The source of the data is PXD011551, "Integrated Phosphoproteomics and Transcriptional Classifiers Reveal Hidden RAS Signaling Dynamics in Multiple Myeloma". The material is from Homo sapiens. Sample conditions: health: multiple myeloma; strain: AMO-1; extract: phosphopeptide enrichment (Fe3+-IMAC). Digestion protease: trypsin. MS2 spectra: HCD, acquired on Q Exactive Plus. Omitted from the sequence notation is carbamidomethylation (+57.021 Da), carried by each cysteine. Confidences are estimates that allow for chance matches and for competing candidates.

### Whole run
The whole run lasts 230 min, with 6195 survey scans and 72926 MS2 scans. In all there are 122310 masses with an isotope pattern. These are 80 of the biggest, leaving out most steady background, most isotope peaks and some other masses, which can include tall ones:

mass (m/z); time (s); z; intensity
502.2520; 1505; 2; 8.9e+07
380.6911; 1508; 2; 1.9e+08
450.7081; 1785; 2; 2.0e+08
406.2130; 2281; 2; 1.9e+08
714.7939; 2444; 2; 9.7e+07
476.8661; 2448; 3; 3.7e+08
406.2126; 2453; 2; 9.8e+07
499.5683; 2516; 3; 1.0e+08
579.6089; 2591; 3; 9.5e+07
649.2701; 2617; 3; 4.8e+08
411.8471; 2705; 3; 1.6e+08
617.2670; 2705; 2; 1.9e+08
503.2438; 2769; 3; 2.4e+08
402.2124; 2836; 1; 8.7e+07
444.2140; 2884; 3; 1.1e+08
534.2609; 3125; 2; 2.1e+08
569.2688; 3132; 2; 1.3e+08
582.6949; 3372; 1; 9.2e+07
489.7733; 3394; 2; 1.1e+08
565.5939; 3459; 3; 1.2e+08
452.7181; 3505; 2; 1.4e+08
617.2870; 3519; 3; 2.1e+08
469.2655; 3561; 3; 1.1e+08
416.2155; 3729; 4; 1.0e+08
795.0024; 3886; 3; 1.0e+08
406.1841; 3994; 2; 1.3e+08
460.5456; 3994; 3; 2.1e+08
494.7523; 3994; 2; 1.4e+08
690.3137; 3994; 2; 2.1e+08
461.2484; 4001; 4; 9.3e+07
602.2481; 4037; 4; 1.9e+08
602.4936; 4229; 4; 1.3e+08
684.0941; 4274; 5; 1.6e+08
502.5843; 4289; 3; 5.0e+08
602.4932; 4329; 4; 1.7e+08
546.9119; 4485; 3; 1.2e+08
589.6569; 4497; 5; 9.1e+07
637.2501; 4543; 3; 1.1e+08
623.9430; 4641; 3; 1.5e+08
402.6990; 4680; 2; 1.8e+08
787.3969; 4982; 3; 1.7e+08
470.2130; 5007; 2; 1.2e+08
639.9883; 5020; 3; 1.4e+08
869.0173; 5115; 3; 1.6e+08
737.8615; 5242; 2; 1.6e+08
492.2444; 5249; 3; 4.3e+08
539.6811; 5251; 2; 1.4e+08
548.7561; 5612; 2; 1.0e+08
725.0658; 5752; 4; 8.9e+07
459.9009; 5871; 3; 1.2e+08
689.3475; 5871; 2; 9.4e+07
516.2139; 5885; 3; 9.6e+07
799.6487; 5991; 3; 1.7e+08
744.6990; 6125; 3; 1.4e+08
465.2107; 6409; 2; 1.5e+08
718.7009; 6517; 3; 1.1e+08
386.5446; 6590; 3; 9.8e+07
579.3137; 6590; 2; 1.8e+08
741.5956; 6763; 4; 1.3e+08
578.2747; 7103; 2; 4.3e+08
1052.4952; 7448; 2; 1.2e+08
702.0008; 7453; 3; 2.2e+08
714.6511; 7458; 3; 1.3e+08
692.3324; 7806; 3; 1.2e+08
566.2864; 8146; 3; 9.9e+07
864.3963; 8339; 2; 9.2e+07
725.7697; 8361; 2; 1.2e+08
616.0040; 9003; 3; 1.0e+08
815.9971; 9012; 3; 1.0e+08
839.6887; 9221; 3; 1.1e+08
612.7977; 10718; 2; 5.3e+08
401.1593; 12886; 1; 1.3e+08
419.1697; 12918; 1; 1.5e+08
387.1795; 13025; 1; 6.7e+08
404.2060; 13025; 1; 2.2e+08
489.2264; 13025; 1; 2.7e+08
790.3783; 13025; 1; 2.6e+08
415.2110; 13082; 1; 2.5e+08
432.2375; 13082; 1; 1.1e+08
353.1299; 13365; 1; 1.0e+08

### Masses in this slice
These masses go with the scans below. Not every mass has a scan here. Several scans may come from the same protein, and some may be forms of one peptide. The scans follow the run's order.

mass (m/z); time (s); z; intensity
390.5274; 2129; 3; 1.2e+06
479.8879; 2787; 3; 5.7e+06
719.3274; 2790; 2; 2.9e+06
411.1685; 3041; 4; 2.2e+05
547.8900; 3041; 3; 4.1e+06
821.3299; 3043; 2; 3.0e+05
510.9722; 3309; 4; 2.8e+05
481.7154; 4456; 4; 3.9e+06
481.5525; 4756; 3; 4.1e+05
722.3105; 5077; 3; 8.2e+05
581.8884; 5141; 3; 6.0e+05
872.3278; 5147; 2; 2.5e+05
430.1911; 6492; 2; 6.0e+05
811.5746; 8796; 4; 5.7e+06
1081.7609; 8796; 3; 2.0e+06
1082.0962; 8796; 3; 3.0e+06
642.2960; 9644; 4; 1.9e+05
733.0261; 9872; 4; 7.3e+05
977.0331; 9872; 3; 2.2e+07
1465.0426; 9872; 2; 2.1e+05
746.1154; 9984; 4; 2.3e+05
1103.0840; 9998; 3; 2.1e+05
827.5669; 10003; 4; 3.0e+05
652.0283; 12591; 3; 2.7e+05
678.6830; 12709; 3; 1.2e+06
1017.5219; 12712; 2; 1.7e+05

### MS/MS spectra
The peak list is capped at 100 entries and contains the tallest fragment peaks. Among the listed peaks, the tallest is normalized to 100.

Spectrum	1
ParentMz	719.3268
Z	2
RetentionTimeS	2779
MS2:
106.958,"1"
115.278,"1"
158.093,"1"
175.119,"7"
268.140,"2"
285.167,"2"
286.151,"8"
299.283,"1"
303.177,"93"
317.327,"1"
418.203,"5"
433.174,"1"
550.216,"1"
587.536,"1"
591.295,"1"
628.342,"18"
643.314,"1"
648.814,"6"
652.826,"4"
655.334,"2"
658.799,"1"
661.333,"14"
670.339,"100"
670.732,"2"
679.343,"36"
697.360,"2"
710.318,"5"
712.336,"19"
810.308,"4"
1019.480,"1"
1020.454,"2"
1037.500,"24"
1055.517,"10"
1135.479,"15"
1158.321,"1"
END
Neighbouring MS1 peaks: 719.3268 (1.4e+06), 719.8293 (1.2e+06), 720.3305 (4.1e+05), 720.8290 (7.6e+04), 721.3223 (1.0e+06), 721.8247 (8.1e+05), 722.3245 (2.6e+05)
Fragment matches:
ion	m/z
y1-17	158.093
y1	175.119
y2-18	285.167
y2-17	286.151
y2	303.177
y3	418.203
y5	628.342
b7	643.314
prec-98^2	670.339
y6-98	697.360
prec-18^2	710.318
b8-98	712.336
b8	810.308
b10	1020.454
b11-98	1037.500
b11	1135.479
Best candidate: ASSSGPRS(ph)PLDQR (99%)

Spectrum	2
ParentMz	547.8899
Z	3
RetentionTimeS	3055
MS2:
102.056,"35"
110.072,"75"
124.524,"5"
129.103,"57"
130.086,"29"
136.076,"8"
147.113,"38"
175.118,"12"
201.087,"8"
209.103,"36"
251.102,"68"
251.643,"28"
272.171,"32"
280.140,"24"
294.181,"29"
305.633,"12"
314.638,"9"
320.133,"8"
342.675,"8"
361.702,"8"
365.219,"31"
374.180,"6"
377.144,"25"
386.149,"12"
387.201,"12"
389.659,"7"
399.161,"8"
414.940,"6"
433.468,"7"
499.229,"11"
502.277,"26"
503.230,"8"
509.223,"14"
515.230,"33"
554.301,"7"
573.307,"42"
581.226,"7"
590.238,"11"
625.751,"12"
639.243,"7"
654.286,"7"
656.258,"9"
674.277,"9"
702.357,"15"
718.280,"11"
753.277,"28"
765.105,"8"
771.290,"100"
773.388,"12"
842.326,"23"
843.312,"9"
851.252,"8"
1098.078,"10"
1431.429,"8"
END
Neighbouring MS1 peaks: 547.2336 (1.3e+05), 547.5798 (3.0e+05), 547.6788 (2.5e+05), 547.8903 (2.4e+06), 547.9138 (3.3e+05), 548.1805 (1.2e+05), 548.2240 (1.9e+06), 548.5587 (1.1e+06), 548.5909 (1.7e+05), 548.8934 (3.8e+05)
Fragment matches:
ion	m/z
a1	102.056
immonium H	110.072
y1-18	129.103
y1-17	130.086
y1	147.113
int(AE)	201.087
int(AH)	209.103
y4^2	251.643
int(AHA)	280.140
y2	294.181
y6-18^2	342.675
y3	365.219
b7-98^2	386.149
y7^2	387.201
y4	502.277
prec-98^3	515.230
b11-98^2	590.238
b12-98^2	625.751
b6-98	656.258
y6	702.357
b7-98	771.290
y7	773.388
b8-98	842.326
b7-18	851.252
Best candidate: EREDS(ph)GDAEAHAFK (99%)

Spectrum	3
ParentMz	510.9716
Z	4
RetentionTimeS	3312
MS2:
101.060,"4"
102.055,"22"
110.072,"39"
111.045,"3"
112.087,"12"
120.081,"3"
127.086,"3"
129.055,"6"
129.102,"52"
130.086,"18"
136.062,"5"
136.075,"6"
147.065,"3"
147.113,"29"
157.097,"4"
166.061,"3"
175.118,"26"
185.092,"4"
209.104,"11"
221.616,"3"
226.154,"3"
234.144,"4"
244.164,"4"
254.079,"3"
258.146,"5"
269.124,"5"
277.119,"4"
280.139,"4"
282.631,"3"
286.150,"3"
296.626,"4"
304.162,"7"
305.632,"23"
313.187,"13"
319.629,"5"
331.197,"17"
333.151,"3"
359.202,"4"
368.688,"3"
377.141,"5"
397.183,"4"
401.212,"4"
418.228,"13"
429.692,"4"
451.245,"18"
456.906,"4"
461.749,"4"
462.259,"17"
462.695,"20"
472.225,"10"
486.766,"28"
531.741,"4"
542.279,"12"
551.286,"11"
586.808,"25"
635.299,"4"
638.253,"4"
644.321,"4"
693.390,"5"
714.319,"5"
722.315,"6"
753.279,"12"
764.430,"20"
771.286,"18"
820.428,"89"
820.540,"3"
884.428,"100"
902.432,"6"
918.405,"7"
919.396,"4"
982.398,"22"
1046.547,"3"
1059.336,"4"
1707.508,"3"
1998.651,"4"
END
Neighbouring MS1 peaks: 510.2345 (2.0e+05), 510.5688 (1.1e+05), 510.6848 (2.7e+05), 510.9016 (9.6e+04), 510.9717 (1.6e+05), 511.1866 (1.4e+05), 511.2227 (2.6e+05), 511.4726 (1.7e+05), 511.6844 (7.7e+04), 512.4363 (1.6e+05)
Compared with scan 2, this peptide measures about 399.21 Da heavier. The peaks in common include that scan's y1. Moved by the same mass, divided by the ion's charge: that scan's y2 to 693.390 (y6 here), y3 to 764.430 (y7 here), y4^2 to 451.245 (y8^2 here), y7^2 to 586.808 (y11^2 here).
Fragment matches:
ion	m/z
a1	102.055
immonium H	110.072
immonium R-17	112.087
immonium F	120.081
y1-18	129.102
y1-17	130.086
y1	147.113
y3-18^2	157.097
y2	234.144
b2-17	269.124
int(AHA)	280.139
b2	286.150
y3-18	313.187
y3	331.197
b3-18	397.183
y4	418.228
y8^2	451.245
y9^2	486.766
y10-18^2	542.279
y10^2	551.286
y11^2	586.808
y12^2	644.321
y6	693.390
y7	764.430
b7-98	771.286
Best candidate: EREDS(ph)GDAEAHAFKSPSK (99%)

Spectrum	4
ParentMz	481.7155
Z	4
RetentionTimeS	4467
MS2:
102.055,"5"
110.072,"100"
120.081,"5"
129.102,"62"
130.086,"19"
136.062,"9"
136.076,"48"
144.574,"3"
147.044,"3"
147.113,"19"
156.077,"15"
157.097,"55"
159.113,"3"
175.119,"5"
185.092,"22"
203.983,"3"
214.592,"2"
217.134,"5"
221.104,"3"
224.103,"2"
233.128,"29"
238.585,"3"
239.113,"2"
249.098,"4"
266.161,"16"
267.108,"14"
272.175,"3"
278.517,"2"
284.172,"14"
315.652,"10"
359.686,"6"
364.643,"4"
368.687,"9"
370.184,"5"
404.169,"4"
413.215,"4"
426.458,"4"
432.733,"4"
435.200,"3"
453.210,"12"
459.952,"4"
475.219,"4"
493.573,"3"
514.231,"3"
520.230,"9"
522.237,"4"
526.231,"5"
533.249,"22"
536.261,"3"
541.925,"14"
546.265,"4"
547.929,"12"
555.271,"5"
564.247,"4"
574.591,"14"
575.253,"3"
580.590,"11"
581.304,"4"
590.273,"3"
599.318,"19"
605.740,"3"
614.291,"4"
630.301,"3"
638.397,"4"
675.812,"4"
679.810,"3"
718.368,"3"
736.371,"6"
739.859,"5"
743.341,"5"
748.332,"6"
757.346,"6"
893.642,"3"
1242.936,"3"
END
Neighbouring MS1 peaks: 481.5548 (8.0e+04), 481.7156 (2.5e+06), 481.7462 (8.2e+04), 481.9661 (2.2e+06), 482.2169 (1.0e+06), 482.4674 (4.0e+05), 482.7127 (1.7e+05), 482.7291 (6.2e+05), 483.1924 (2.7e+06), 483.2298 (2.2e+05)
Fragment matches:
ion	m/z
immonium E	102.055
immonium H	110.072
immonium F	120.081
y1-18	129.102
y1-17	130.086
immonium Y	136.076
y1	147.113
a2	157.097
b2	185.092
int(EH-28)	239.113
int(EH-18)	249.098
y2-18	266.161
int(EH)	267.108
y2	284.172
b6-98^2	315.652
y6-18^2	359.686
b6^2	364.643
y6^2	368.687
y3	413.215
int(EHSV)	453.210
y13^3	526.231
y9-18^2	546.265
y9^2	555.271
y14^3	580.590
y5-18	581.304
y10-17^2	590.273
y5	599.318
b6-98	630.301
y6-18	718.368
y6	736.371
y13-98^2	739.859
Best candidate: SPYGS(ph)RSPFEHSVEHK (65%) / SPYGSRS(ph)PFEHSVEHK (35%)

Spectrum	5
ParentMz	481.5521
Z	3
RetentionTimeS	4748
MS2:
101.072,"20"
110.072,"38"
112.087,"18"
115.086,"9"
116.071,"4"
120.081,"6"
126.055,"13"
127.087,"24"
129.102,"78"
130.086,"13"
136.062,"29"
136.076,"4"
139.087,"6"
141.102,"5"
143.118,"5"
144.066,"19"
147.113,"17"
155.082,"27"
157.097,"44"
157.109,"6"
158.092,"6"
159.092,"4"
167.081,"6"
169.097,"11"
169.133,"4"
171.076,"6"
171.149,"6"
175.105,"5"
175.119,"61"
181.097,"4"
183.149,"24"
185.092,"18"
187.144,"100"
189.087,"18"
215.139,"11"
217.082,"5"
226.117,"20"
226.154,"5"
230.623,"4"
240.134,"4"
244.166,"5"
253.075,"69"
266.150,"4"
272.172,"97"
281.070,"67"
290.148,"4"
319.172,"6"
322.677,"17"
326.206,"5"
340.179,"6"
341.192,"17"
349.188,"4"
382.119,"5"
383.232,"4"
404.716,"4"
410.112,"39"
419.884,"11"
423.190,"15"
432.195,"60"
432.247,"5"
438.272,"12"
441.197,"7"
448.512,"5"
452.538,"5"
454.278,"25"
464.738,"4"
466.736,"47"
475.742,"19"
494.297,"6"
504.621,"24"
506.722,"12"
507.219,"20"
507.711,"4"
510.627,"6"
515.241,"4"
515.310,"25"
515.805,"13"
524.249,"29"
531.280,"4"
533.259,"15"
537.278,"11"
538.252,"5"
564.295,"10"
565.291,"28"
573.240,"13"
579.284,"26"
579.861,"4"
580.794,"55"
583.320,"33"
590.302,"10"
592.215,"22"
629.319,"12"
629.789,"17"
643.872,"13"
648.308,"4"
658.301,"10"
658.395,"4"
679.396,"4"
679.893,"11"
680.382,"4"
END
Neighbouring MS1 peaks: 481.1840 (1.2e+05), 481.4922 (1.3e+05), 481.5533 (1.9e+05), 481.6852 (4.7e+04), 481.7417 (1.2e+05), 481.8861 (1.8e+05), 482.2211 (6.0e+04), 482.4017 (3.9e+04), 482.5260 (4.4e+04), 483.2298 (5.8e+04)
Fragment matches:
ion	m/z
immonium Q	101.072
immonium R-17	112.087
immonium Y	136.076
a2	157.097
y1-18	157.109
y1-17	158.092
b2-18	167.081
y1	175.119
b2	185.092
y5^2	290.148
y3	319.172
b6-18^2	340.179
b6^2	349.188
y11^3	452.538
y8-98^2	466.736
y8-18^2	506.722
y8-17^2	507.219
y9-98^2	524.249
y9^2	573.240
y5	579.284
y10-98^2	580.794
y11-98^2	629.319
y10^2	629.789
y6-98	648.308
Best candidate: SPLDQRS(ph)PYGSR (99%)

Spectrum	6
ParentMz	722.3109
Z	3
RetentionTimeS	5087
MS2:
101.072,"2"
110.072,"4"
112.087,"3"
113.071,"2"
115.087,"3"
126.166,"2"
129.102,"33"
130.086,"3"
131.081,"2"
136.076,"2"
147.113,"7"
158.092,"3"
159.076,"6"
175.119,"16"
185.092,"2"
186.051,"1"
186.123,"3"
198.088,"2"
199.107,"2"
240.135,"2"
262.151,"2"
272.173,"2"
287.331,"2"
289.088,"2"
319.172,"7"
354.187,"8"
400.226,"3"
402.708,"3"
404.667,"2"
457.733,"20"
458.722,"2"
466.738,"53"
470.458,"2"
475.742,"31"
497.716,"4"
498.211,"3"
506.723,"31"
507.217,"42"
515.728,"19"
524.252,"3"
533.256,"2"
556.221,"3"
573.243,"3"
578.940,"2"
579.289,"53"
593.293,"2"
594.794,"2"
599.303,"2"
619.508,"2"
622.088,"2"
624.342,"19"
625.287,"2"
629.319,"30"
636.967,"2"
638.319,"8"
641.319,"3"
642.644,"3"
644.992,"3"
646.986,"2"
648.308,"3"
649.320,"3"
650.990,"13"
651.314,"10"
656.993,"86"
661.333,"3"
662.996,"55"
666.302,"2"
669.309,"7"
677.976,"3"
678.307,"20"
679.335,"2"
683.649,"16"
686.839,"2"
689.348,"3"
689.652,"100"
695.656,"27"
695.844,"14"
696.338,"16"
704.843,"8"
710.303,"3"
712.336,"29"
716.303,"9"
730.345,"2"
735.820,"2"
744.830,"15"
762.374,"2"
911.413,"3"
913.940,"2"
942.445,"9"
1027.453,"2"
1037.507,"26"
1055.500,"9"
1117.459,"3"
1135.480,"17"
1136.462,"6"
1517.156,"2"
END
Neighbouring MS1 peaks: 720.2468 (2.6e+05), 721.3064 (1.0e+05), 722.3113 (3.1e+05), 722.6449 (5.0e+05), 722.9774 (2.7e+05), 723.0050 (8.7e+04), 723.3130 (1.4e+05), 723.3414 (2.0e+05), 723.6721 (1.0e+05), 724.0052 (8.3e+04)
Relative to scan 5, the neutral mass is about 722.28 Da heavier. Recurring here: scan 5's y1, y3, y5 and y9^2.
Fragment matches:
ion	m/z
immonium Q	101.072
immonium R-17	112.087
a2	131.081
immonium Y	136.076
y1-17	158.092
b2	159.076
y1	175.119
y2	262.151
y3	319.172
y7-98^2	402.708
y8-98^2	466.738
y8-18^2	506.723
y8-17^2	507.217
y8^2	515.728
y9-98^2	524.252
y9^2	573.243
y5	579.289
y11-98^2	629.319
y6-98	648.308
b13-98^2	661.333
y11-18^2	669.309
y11^2	678.307
prec-98^3	689.652
b8-98	712.336
prec-18^3	716.303
b14-98^2	744.830
b11-98	1037.507
b11-18	1117.459
b11	1135.480
Best candidate: ASSSGPRS(ph)PLDQRS(ph)PYGSR (80%) / ASSS(ph)GPRSPLDQRS(ph)PYGSR (10%) / ASS(ph)SGPRSPLDQRS(ph)PYGSR (5%)

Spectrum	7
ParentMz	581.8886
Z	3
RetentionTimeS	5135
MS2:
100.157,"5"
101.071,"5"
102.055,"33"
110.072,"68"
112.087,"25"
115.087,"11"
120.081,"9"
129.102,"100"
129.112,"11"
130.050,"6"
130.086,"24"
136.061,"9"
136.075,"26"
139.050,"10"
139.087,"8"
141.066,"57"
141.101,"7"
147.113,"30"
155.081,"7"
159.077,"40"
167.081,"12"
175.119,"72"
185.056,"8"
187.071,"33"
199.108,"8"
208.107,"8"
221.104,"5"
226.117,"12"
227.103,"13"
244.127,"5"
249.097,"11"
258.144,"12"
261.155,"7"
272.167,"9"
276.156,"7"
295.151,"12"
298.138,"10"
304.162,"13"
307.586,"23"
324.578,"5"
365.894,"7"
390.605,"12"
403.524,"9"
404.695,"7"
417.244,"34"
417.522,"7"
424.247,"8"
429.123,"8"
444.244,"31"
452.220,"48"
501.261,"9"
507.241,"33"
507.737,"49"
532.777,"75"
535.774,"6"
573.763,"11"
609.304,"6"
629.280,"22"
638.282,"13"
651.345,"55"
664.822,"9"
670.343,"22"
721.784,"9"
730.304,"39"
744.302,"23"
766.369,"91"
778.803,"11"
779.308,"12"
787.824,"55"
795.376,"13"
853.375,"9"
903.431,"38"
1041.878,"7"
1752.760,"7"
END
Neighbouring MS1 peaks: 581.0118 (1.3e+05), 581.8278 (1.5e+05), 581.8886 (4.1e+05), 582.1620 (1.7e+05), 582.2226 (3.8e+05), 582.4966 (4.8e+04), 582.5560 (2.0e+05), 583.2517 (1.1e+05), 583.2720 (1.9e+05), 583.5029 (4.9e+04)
Fragment matches:
ion	m/z
immonium Q	101.071
immonium E	102.055
immonium H	110.072
immonium R-17	112.087
immonium R	129.112
immonium Y	136.075
a2	159.077
y1	175.119
b2	187.071
y2	304.162
y3	417.244
y7^2	452.220
y8-18^2	507.241
y8-17^2	507.737
y9^2	573.763
y10-18^2	629.280
y10^2	638.282
y5	651.345
y12-98^2	730.304
y6	766.369
y13-98^2	787.824
y7	903.431
Best candidate: ADS(ph)DEDQHDAYLER (99%)

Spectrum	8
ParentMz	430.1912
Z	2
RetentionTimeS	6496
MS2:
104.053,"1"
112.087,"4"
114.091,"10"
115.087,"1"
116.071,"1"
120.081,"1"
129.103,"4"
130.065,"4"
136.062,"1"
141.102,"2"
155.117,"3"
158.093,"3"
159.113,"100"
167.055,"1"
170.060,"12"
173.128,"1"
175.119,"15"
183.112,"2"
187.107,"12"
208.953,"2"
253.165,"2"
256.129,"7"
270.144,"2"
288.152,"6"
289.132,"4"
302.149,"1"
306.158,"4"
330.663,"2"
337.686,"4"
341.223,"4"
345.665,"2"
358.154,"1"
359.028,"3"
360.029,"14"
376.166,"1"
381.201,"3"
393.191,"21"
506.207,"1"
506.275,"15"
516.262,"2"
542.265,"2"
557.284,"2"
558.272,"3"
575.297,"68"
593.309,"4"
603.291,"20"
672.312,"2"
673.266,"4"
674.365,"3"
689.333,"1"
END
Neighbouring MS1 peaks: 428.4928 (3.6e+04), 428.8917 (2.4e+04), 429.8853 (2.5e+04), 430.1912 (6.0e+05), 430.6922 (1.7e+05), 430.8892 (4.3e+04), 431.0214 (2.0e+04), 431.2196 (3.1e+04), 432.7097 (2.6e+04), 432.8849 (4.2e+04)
Fragment matches:
ion	m/z
immonium M	104.053
immonium R-17	112.087
y1-17	158.093
a2	159.113
y1	175.119
b2	187.107
b3-98	256.129
y5-98^2	288.152
y2-17	289.132
y2	306.158
y6-98^2	337.686
y3-17	376.166
prec-98^2	381.201
y3	393.191
y4	506.275
y5-98	575.297
y5	673.266
y6-98	674.365
Best candidate: SVS(ph)LSMR (99%)

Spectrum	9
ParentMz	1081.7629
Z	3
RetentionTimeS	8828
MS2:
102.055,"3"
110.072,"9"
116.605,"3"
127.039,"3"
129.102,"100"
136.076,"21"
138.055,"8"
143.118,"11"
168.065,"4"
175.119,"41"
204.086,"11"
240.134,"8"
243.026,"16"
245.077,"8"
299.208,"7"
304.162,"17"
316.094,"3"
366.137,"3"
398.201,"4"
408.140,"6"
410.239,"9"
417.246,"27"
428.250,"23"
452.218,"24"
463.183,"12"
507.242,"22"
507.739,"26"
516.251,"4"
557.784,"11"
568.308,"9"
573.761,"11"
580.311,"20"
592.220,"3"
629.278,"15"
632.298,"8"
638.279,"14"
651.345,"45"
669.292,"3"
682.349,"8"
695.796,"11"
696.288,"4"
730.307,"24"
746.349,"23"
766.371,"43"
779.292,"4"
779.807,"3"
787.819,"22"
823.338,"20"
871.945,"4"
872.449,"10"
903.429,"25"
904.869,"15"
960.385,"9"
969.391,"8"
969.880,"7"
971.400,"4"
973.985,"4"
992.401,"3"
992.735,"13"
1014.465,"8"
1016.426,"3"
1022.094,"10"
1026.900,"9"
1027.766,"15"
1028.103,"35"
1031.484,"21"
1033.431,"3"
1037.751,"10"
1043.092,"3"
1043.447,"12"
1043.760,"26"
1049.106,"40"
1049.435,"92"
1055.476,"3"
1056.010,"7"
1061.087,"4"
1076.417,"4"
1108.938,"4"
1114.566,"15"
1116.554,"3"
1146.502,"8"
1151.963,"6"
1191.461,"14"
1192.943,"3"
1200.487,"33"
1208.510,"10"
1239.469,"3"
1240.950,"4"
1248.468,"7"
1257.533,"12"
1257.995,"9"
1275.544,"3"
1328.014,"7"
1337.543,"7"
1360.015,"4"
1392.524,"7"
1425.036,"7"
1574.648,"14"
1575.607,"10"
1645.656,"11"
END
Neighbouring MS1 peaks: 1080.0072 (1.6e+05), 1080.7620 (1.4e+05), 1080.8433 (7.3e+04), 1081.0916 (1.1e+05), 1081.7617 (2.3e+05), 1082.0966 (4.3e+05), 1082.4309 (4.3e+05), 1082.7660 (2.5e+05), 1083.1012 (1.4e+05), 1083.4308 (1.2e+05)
Against scan 7, the neutral mass is about 1499.62 Da heavier. Shared peaks include scan 7's y2, y3, y5, y6, y7, y7^2, y9^2 and y10^2.
Fragment matches:
ion	m/z
immonium E	102.055
immonium H	110.072
immonium Y	136.076
a2	143.118
y1	175.119
int(DE)	245.077
b3	299.208
y2	304.162
int(YDE)	408.140
b4-18	410.239
y3	417.246
b4	428.250
y7^2	452.218
int(PSYD)	463.183
y8-18^2	507.242
y8-17^2	507.739
y8^2	516.251
b6-64	568.308
y9^2	573.761
y4	580.311
int(PSYDE)	592.220
y10-18^2	629.278
b6	632.298
y10^2	638.279
y5	651.345
b12^2	669.292
b7-64	682.349
y11^2	695.796
y12-98^2	730.307
b7	746.349
y6	766.371
y12^2	779.292
y13-98^2	787.819
y14-98^2	823.338
y7	903.429
y15-98^2	904.869
y16-98^2	969.391
y8-17	1014.465
y17-98^2	1026.900
y8	1031.484
prec-98^3	1049.106
prec-98^3+i	1049.435
y9	1146.502
y19-98^2	1151.963
y20-98^2	1200.487
b11	1208.510
b21^2	1239.469
y20-17^2	1240.950
y10-18	1257.533
y10	1275.544
b12	1337.543
y13-98	1574.648
y14-98	1645.656
Best candidate: GLKEGM(ox)NPSYDEYADS(ph)DEDQHDAYLER (99%)

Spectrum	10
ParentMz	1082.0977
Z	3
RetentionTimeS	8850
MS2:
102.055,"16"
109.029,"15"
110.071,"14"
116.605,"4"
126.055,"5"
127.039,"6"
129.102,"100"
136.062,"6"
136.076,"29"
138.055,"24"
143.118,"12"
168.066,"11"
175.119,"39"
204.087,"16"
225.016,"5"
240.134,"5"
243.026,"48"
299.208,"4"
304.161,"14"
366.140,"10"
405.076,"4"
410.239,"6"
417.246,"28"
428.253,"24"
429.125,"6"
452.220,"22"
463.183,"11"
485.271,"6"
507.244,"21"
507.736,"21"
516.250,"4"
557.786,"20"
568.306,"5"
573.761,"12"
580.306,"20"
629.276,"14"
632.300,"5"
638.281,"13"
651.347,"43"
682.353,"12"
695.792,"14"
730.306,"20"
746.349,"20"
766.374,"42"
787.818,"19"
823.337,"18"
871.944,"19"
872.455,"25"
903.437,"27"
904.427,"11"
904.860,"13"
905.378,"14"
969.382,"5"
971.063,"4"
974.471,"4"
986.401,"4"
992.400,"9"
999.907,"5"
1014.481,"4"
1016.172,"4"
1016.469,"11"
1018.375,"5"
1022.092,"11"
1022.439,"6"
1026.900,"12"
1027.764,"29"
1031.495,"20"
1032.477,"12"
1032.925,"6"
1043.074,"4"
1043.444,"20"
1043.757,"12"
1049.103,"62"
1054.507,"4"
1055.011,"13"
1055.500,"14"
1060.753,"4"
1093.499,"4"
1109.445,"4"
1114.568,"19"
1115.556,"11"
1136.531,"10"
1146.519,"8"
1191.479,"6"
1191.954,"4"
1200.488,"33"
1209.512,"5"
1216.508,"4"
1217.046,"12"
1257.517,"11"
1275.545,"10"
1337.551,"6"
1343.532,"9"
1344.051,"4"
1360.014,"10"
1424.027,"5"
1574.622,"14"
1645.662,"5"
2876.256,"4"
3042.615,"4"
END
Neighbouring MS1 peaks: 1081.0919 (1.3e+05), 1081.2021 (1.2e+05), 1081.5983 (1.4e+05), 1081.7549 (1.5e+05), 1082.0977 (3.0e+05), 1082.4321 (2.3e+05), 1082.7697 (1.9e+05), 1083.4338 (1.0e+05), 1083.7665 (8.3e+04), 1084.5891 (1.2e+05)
Fragment matches:
ion	m/z
immonium E	102.055
immonium H	110.071
immonium Y	136.076
a2	143.118
y1	175.119
b3	299.208
y2	304.161
b4-18	410.239
y3	417.246
b4	428.253
y7^2	452.220
int(PSYD)	463.183
b5	485.271
y8-18^2	507.244
y8-17^2	507.736
y8^2	516.250
b6-64	568.306
y9^2	573.761
y4	580.306
y10-18^2	629.276
b6	632.300
y10^2	638.281
y5	651.347
b7-64	682.353
y11^2	695.792
y12-98^2	730.306
b7	746.349
y6	766.374
y13-98^2	787.818
y14-98^2	823.337
y7	903.437
y15-98^2	904.860
y16-98^2	969.382
y8-17	1014.481
y16^2	1018.375
y17-98^2	1026.900
y8	1031.495
prec-98^3	1049.103
b10	1093.499
y9	1146.519
b11-17	1191.479
y19-18^2	1191.954
y20-98^2	1200.488
y21-98^2	1257.517
y10	1275.545
b12	1337.551
y24-98^2	1424.027
y13-98	1574.622
y14-98	1645.662
Best candidate: GLKEGM(ox)NPSYDEYADS(ph)DEDQHDAYLER selected as M+1 (99%)

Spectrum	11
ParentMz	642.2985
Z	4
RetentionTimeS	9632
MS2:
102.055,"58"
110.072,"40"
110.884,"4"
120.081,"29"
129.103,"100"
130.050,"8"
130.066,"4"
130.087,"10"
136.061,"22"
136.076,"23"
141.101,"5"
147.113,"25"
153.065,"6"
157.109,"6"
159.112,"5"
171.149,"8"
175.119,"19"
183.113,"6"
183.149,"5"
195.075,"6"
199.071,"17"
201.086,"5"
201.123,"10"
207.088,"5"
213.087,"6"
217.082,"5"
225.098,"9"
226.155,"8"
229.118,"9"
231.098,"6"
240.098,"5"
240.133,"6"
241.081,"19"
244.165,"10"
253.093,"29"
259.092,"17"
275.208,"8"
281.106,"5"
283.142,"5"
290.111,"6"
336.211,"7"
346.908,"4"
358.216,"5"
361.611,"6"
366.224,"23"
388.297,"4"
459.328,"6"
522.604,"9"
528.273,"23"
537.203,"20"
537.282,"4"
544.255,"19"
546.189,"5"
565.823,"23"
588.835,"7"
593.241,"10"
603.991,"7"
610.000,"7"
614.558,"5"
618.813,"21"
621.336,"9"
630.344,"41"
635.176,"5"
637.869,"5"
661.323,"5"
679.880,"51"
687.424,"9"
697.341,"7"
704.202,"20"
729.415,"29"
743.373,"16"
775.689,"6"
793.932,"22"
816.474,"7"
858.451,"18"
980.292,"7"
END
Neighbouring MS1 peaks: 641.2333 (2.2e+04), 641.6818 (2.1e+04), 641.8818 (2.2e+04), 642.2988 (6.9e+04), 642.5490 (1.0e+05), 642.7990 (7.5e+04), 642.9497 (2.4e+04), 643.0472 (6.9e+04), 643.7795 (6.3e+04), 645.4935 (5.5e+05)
Fragment matches:
ion	m/z
immonium E	102.055
immonium H	110.072
y1-18	129.103
y1-17	130.087
y1	147.113
a2	225.098
b2	253.093
y2	275.208
b6^2	361.611
y3	388.297
y4	459.328
b5-98	537.203
y10^2	565.823
y11-18^2	621.336
y11^2	630.344
b5	635.176
y12^2	679.880
b6-18	704.202
y13^2	729.415
y14^2	793.932
y7	816.474
y15^2	858.451
b8	980.292
Best candidate: DHS(ph)SQSEEEVVEGEKEVEALKK (60%) / DHSS(ph)QSEEEVVEGEKEVEALKK (30%)

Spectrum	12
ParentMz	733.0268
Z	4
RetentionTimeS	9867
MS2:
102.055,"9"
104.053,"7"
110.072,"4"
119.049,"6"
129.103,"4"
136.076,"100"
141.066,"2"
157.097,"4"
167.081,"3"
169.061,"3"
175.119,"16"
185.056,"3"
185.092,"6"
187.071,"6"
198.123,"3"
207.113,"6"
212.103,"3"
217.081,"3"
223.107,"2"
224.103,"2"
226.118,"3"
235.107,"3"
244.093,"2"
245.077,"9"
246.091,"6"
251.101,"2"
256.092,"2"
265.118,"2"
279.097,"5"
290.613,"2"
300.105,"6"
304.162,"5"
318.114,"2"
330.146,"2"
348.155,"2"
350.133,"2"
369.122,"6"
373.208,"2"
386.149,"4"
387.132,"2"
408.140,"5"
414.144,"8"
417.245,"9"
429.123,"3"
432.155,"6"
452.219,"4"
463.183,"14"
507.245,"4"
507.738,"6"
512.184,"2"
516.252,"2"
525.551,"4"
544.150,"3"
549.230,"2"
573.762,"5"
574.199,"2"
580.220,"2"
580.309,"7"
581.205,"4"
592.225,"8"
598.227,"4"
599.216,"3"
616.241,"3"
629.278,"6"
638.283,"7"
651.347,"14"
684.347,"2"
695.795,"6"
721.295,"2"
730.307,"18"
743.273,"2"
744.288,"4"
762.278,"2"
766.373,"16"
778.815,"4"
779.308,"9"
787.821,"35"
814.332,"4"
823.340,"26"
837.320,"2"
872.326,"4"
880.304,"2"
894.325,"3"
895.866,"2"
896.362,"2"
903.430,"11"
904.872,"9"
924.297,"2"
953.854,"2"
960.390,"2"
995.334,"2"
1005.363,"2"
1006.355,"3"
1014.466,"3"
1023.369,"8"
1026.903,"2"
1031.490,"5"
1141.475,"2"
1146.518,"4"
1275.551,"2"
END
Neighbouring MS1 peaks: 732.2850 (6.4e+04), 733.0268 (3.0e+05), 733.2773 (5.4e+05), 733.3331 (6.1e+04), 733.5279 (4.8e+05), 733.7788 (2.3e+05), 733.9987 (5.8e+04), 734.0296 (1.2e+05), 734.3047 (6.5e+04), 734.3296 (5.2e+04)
Relative to scan 7, this peptide measures about 1185.43 Da heavier. The peaks in common include scan 7's y2, y3, y5, y6, y7, y7^2, y9^2 and y10^2.
Fragment matches:
ion	m/z
a1	102.055
immonium M	104.053
immonium H	110.072
immonium Y	136.076
int(PS-28)	157.097
int(PS-18)	167.081
b2-18	169.061
y1	175.119
int(PS)	185.092
b2	187.071
int(YA-28)	207.113
int(NP)	212.103
int(DE-28)	217.081
int(SY-28)	223.107
int(YA)	235.107
int(DQ)	244.093
int(DE)	245.077
int(MN)	246.091
int(SY)	251.101
int(YD)	279.097
b3-18	300.105
y2	304.162
b3	318.114
int(PSY-18)	330.146
int(PSY)	348.155
int(YAD)	350.133
int(YDE)	408.140
b4-18	414.144
y3	417.245
b4	432.155
y7^2	452.219
int(PSYD)	463.183
y8-18^2	507.245
y8-17^2	507.738
b5-17	512.184
y8^2	516.252
y9^2	573.762
y4	580.309
int(PSYDE)	592.225
b6-18	598.227
b6-17	599.216
b6	616.241
y10-18^2	629.278
y10^2	638.283
y5	651.347
y11^2	695.795
y12-98^2	730.307
b7-17	762.278
y6	766.373
b7	779.308
y13-98^2	787.821
y14-98^2	823.340
y14^2	872.326
b8	894.325
y7	903.430
y15-98^2	904.872
y15^2	953.854
b9-18	1005.363
b9-17	1006.355
y8-17	1014.466
b9	1023.369
y17-98^2	1026.903
y8	1031.490
y9	1146.518
y10	1275.551
Best candidate: EGMNPSYDEYADS(ph)DEDQHDAYLER (99%)

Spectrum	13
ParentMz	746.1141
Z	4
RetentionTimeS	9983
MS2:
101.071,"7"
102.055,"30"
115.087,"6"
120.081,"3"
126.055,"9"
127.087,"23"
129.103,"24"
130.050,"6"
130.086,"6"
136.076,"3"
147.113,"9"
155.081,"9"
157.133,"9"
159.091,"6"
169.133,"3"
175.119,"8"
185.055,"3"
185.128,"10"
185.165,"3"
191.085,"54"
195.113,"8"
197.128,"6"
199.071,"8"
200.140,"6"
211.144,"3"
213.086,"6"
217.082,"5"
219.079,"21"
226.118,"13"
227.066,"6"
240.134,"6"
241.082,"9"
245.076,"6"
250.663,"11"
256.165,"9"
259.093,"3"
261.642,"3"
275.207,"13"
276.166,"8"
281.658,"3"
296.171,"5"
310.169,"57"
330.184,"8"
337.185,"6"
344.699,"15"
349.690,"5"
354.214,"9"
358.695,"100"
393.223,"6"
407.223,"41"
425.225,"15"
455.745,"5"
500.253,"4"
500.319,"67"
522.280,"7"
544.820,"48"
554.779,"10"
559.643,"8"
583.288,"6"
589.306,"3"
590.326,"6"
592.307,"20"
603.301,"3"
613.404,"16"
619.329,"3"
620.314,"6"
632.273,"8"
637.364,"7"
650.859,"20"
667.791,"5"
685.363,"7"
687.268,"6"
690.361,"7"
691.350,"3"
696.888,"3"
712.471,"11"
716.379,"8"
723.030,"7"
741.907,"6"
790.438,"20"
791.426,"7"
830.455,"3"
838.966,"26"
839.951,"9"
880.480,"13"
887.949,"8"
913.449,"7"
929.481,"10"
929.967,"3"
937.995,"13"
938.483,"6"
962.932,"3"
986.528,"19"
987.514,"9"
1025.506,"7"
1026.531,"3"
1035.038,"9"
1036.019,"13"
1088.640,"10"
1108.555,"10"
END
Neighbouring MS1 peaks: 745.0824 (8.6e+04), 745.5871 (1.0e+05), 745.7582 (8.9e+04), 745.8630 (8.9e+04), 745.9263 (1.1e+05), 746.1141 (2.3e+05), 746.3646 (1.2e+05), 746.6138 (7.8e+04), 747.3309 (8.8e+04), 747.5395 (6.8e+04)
Fragment matches:
ion	m/z
a2	127.087
b2	155.081
y1	175.119
int(PP)	195.113
int(PL)	211.144
int(PD)	213.086
int(GPA)	226.118
b6^2	261.642
b7^2	310.169
b8-18^2	349.690
y7^2	354.214
b8^2	358.695
b9^2	407.223
b5	425.225
b10^2	455.745
b6	522.280
y11^2	544.820
b12-98^2	554.779
y17^3	592.307
b13-98^2	603.301
b7	619.329
y13^2	650.859
y14-98^2	685.363
b8	716.379
y15-98^2	741.907
y16-98^2	790.438
y17-98^2	838.966
y17^2	887.949
y18-98^2	929.481
b11	1025.506
y11	1088.640
b12-98	1108.555
Best candidate: GPGGRPPPPPDT(ph)PPLS(ph)PDGPARLPAPGPR selected as M+1 (99%)

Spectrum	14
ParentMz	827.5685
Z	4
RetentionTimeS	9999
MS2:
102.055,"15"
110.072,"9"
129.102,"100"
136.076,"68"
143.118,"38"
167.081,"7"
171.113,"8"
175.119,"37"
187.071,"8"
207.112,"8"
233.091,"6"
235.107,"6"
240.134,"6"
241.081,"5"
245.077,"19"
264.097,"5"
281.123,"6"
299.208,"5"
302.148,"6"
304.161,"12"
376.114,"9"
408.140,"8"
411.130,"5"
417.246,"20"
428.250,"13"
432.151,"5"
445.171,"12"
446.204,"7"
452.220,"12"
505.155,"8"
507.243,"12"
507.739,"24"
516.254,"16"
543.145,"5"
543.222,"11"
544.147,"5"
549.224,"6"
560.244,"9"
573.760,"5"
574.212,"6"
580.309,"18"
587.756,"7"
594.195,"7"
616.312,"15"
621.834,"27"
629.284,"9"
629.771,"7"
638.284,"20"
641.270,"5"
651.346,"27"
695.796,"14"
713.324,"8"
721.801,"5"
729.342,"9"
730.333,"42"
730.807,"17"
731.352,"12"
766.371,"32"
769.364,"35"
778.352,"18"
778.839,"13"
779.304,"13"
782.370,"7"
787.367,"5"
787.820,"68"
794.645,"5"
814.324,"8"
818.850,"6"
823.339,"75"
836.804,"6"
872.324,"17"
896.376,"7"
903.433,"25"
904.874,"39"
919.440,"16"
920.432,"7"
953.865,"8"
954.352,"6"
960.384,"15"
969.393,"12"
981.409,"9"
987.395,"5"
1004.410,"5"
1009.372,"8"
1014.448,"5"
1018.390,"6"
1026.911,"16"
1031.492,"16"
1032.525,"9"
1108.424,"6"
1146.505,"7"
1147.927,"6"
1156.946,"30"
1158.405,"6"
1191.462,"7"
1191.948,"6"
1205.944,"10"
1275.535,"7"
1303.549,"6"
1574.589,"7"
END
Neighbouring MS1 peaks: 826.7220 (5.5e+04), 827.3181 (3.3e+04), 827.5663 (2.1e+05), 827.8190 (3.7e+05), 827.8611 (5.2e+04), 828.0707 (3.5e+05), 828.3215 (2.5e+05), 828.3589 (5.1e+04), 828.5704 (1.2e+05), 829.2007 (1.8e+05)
Compared with scan 9, this peptide measures about 63.98 Da heavier. Recurring here: that scan's y7, y7^2, y8, y8^2, y9^2, y10^2, y11^2 and y12^2.
Fragment matches:
ion	m/z
immonium E	102.055
immonium H	110.072
immonium Y	136.076
a2	143.118
b2	171.113
y1	175.119
int(EG)	187.071
int(YA-28)	207.112
int(YA)	235.107
int(DE)	245.077
b3	299.208
y2	304.161
int(YDE)	408.140
y3	417.246
b4	428.250
int(EGMN)	432.151
int(KEGM)	446.204
y7^2	452.220
y8-18^2	507.243
y8-17^2	507.739
y8^2	516.254
int(PS(ph)YD)	543.145
y9^2	573.760
y4	580.309
b6	616.312
y10-18^2	629.284
y10-17^2	629.771
y10^2	638.284
y5	651.346
y11^2	695.796
b7-17	713.324
y6	766.371
y12^2	779.304
y13-98^2	787.820
y14-98^2	823.339
y13^2	836.804
y14^2	872.324
y7	903.433
y15-98^2	904.874
y15^2	953.865
y16-98^2	969.393
y16-18^2	1009.372
y16^2	1018.390
y17-98^2	1026.911
y8	1031.492
y19-98^2	1191.948
b12-98	1303.549
Best candidate: GLKEGMNPS(ph)YDEYADS(ph)DEDQHDAYLER (95%)

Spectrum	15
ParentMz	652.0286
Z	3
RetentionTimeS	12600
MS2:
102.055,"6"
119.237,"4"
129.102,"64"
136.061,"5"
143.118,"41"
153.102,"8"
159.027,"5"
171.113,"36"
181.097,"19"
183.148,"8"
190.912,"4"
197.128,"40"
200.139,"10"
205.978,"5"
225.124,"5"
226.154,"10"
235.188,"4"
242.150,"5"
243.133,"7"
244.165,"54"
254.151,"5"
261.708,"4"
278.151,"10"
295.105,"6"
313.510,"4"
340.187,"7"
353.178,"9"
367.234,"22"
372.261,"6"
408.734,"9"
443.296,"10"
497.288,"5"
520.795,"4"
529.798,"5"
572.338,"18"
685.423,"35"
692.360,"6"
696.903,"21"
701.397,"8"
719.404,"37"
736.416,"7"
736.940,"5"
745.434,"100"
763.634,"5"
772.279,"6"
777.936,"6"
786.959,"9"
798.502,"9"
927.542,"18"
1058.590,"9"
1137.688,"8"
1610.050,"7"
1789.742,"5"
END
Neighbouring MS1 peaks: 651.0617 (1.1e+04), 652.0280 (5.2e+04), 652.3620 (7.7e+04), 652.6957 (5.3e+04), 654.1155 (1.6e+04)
Fragment matches:
ion	m/z
immonium E	102.055
y1-18	129.102
a2	143.118
b2-18	153.102
b2	171.113
int(AK)	200.139
int(LE-18)	225.124
y2-18	226.154
int(LE)	243.133
y2	244.165
int(LT(ph))	295.105
int(PLE)	340.187
b4-98	367.234
y3	372.261
y4	443.296
y5	572.338
y6	685.423
y13^2	696.903
b8-98	719.404
y14-18^2	736.416
y14^2	745.434
y15-98^2	786.959
y7	798.502
y8	927.542
b11-98	1058.590
y10	1137.688
Best candidate: GLLT(ph)PPASPLELLEAKPK (99%)

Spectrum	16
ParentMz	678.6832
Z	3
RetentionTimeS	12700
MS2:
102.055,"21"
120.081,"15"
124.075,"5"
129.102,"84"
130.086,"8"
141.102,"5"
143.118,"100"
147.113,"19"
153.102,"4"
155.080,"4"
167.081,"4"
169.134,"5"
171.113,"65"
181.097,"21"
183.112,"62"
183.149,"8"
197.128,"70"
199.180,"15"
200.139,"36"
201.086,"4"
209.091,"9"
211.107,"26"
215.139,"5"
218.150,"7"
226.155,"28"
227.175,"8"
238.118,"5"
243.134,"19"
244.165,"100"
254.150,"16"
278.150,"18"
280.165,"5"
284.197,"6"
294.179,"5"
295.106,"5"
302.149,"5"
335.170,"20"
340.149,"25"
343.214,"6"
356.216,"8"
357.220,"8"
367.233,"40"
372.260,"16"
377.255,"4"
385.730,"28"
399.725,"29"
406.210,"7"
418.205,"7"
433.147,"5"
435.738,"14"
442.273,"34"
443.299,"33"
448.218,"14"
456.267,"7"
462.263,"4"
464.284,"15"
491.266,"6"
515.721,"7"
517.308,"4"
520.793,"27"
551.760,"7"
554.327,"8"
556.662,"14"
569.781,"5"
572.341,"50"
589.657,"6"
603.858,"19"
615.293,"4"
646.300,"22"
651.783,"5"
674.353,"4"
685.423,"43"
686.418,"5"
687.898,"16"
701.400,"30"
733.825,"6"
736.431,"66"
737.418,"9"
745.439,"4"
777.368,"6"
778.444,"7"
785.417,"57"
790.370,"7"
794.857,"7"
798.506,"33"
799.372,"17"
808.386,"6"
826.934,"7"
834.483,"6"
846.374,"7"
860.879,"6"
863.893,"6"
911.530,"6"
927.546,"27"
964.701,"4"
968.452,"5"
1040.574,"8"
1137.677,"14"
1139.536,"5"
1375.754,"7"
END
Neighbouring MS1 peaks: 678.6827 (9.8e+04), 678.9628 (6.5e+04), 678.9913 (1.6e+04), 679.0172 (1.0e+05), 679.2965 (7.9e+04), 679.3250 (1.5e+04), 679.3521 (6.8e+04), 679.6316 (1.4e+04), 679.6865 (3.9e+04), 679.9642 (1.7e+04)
Against scan 15, this peptide measures about 79.96 Da heavier. The peaks in common include scan 15's y2, y3, y4, y5, y6, y7, y8 and y10. Moved by the same mass, divided by the ion's charge: scan 15's y14^2 to 785.417.
Fragment matches:
ion	m/z
immonium E	102.055
y1-18	129.102
y1-17	130.086
a2	143.118
y1	147.113
b2-18	153.102
b2	171.113
int(LL-28)	199.180
int(AK)	200.139
int(EA)	201.086
int(LE-28)	215.139
y2-18	226.155
int(LL)	227.175
int(LE)	243.134
y2	244.165
b3	284.197
int(LT(ph))	295.106
y6^2	343.214
int(LEL)	356.216
b4-98	367.233
y3	372.260
int(PPAS(ph))	433.147
y4	443.299
y5-18	554.327
y5	572.341
y11-98^2	603.858
y6	685.423
y13-98^2	687.898
y14-98^2	736.431
y14^2	785.417
y7	798.506
b8-98	799.372
y15-98^2	826.934
y8	927.546
y10	1137.677
Best candidate: GLLT(ph)PPAS(ph)PLELLEAKPK (99%)

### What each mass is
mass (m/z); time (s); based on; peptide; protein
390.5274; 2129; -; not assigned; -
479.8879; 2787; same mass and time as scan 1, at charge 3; ASSSGPRS(ph)PLDQR; CHD1
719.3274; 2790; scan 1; ASSSGPRS(ph)PLDQR; CHD1
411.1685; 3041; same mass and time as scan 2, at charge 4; EREDS(ph)GDAEAHAFK; BRD7
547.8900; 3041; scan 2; EREDS(ph)GDAEAHAFK; BRD7
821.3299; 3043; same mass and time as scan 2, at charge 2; EREDS(ph)GDAEAHAFK; BRD7
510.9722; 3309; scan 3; EREDS(ph)GDAEAHAFKSPSK; BRD7
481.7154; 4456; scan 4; SPYGS(ph)RSPFEHSVEHK (site uncertain); CHD1
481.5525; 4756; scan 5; SPLDQRS(ph)PYGSR; CHD1
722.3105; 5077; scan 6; ASSSGPRS(ph)PLDQRS(ph)PYGSR (site uncertain); CHD1
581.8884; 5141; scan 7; ADS(ph)DEDQHDAYLER; SSRP1
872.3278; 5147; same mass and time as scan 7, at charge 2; ADS(ph)DEDQHDAYLER; SSRP1
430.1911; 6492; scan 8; SVS(ph)LSMR; BNIP3L
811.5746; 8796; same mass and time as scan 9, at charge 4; GLKEGM(ox)NPSYDEYADS(ph)DEDQHDAYLER; SSRP1
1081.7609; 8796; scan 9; GLKEGM(ox)NPSYDEYADS(ph)DEDQHDAYLER; SSRP1
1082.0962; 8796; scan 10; GLKEGM(ox)NPSYDEYADS(ph)DEDQHDAYLER selected as M+1; SSRP1
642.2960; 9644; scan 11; DHS(ph)SQSEEEVVEGEKEVEALKK (site uncertain); BNIP3L
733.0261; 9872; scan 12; EGMNPSYDEYADS(ph)DEDQHDAYLER; SSRP1
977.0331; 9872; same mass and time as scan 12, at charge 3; EGMNPSYDEYADS(ph)DEDQHDAYLER; SSRP1
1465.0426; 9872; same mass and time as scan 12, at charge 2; EGMNPSYDEYADS(ph)DEDQHDAYLER; SSRP1
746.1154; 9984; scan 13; GPGGRPPPPPDT(ph)PPLS(ph)PDGPARLPAPGPR selected as M+1; KLF2
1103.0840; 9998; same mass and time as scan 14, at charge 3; GLKEGMNPS(ph)YDEYADS(ph)DEDQHDAYLER; SSRP1
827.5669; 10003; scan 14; GLKEGMNPS(ph)YDEYADS(ph)DEDQHDAYLER; SSRP1
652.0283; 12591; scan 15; GLLT(ph)PPASPLELLEAKPK; KLF2
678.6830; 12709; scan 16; GLLT(ph)PPAS(ph)PLELLEAKPK; KLF2
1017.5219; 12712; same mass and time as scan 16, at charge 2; GLLT(ph)PPAS(ph)PLELLEAKPK; KLF2

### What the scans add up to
- Scans 1, 4, 5 and 6: 4 peptides of Chromodomain-helicase-DNA-binding protein 1 (CHD1, O14646). These scans cover residues 1670-1698 of its 1710 residues.
- Scans 2 and 3: 2 peptides of Bromodomain-containing protein 7 (BRD7, Q9NPI1). These scans cover residues 275-292 of its 651 residues.
- Scans 7, 9, 10, 12 and 14: 3 peptides of FACT complex subunit SSRP1 (SSRP1, Q08945). These scans cover residues 429-455 of its 709 residues.
- Scans 8 and 11: 2 peptides of BCL2/adenovirus E1B 19 kDa protein-interacting protein 3-like (BNIP3L, O60238). These scans cover residues 115-136 and 164-170 of its 219 residues.
- Scans 13, 15 and 16: 2 peptides of Krueppel-like factor 2 (KLF2, Q9Y5W3). These scans cover residues 162-190 and 241-258 of its 355 residues.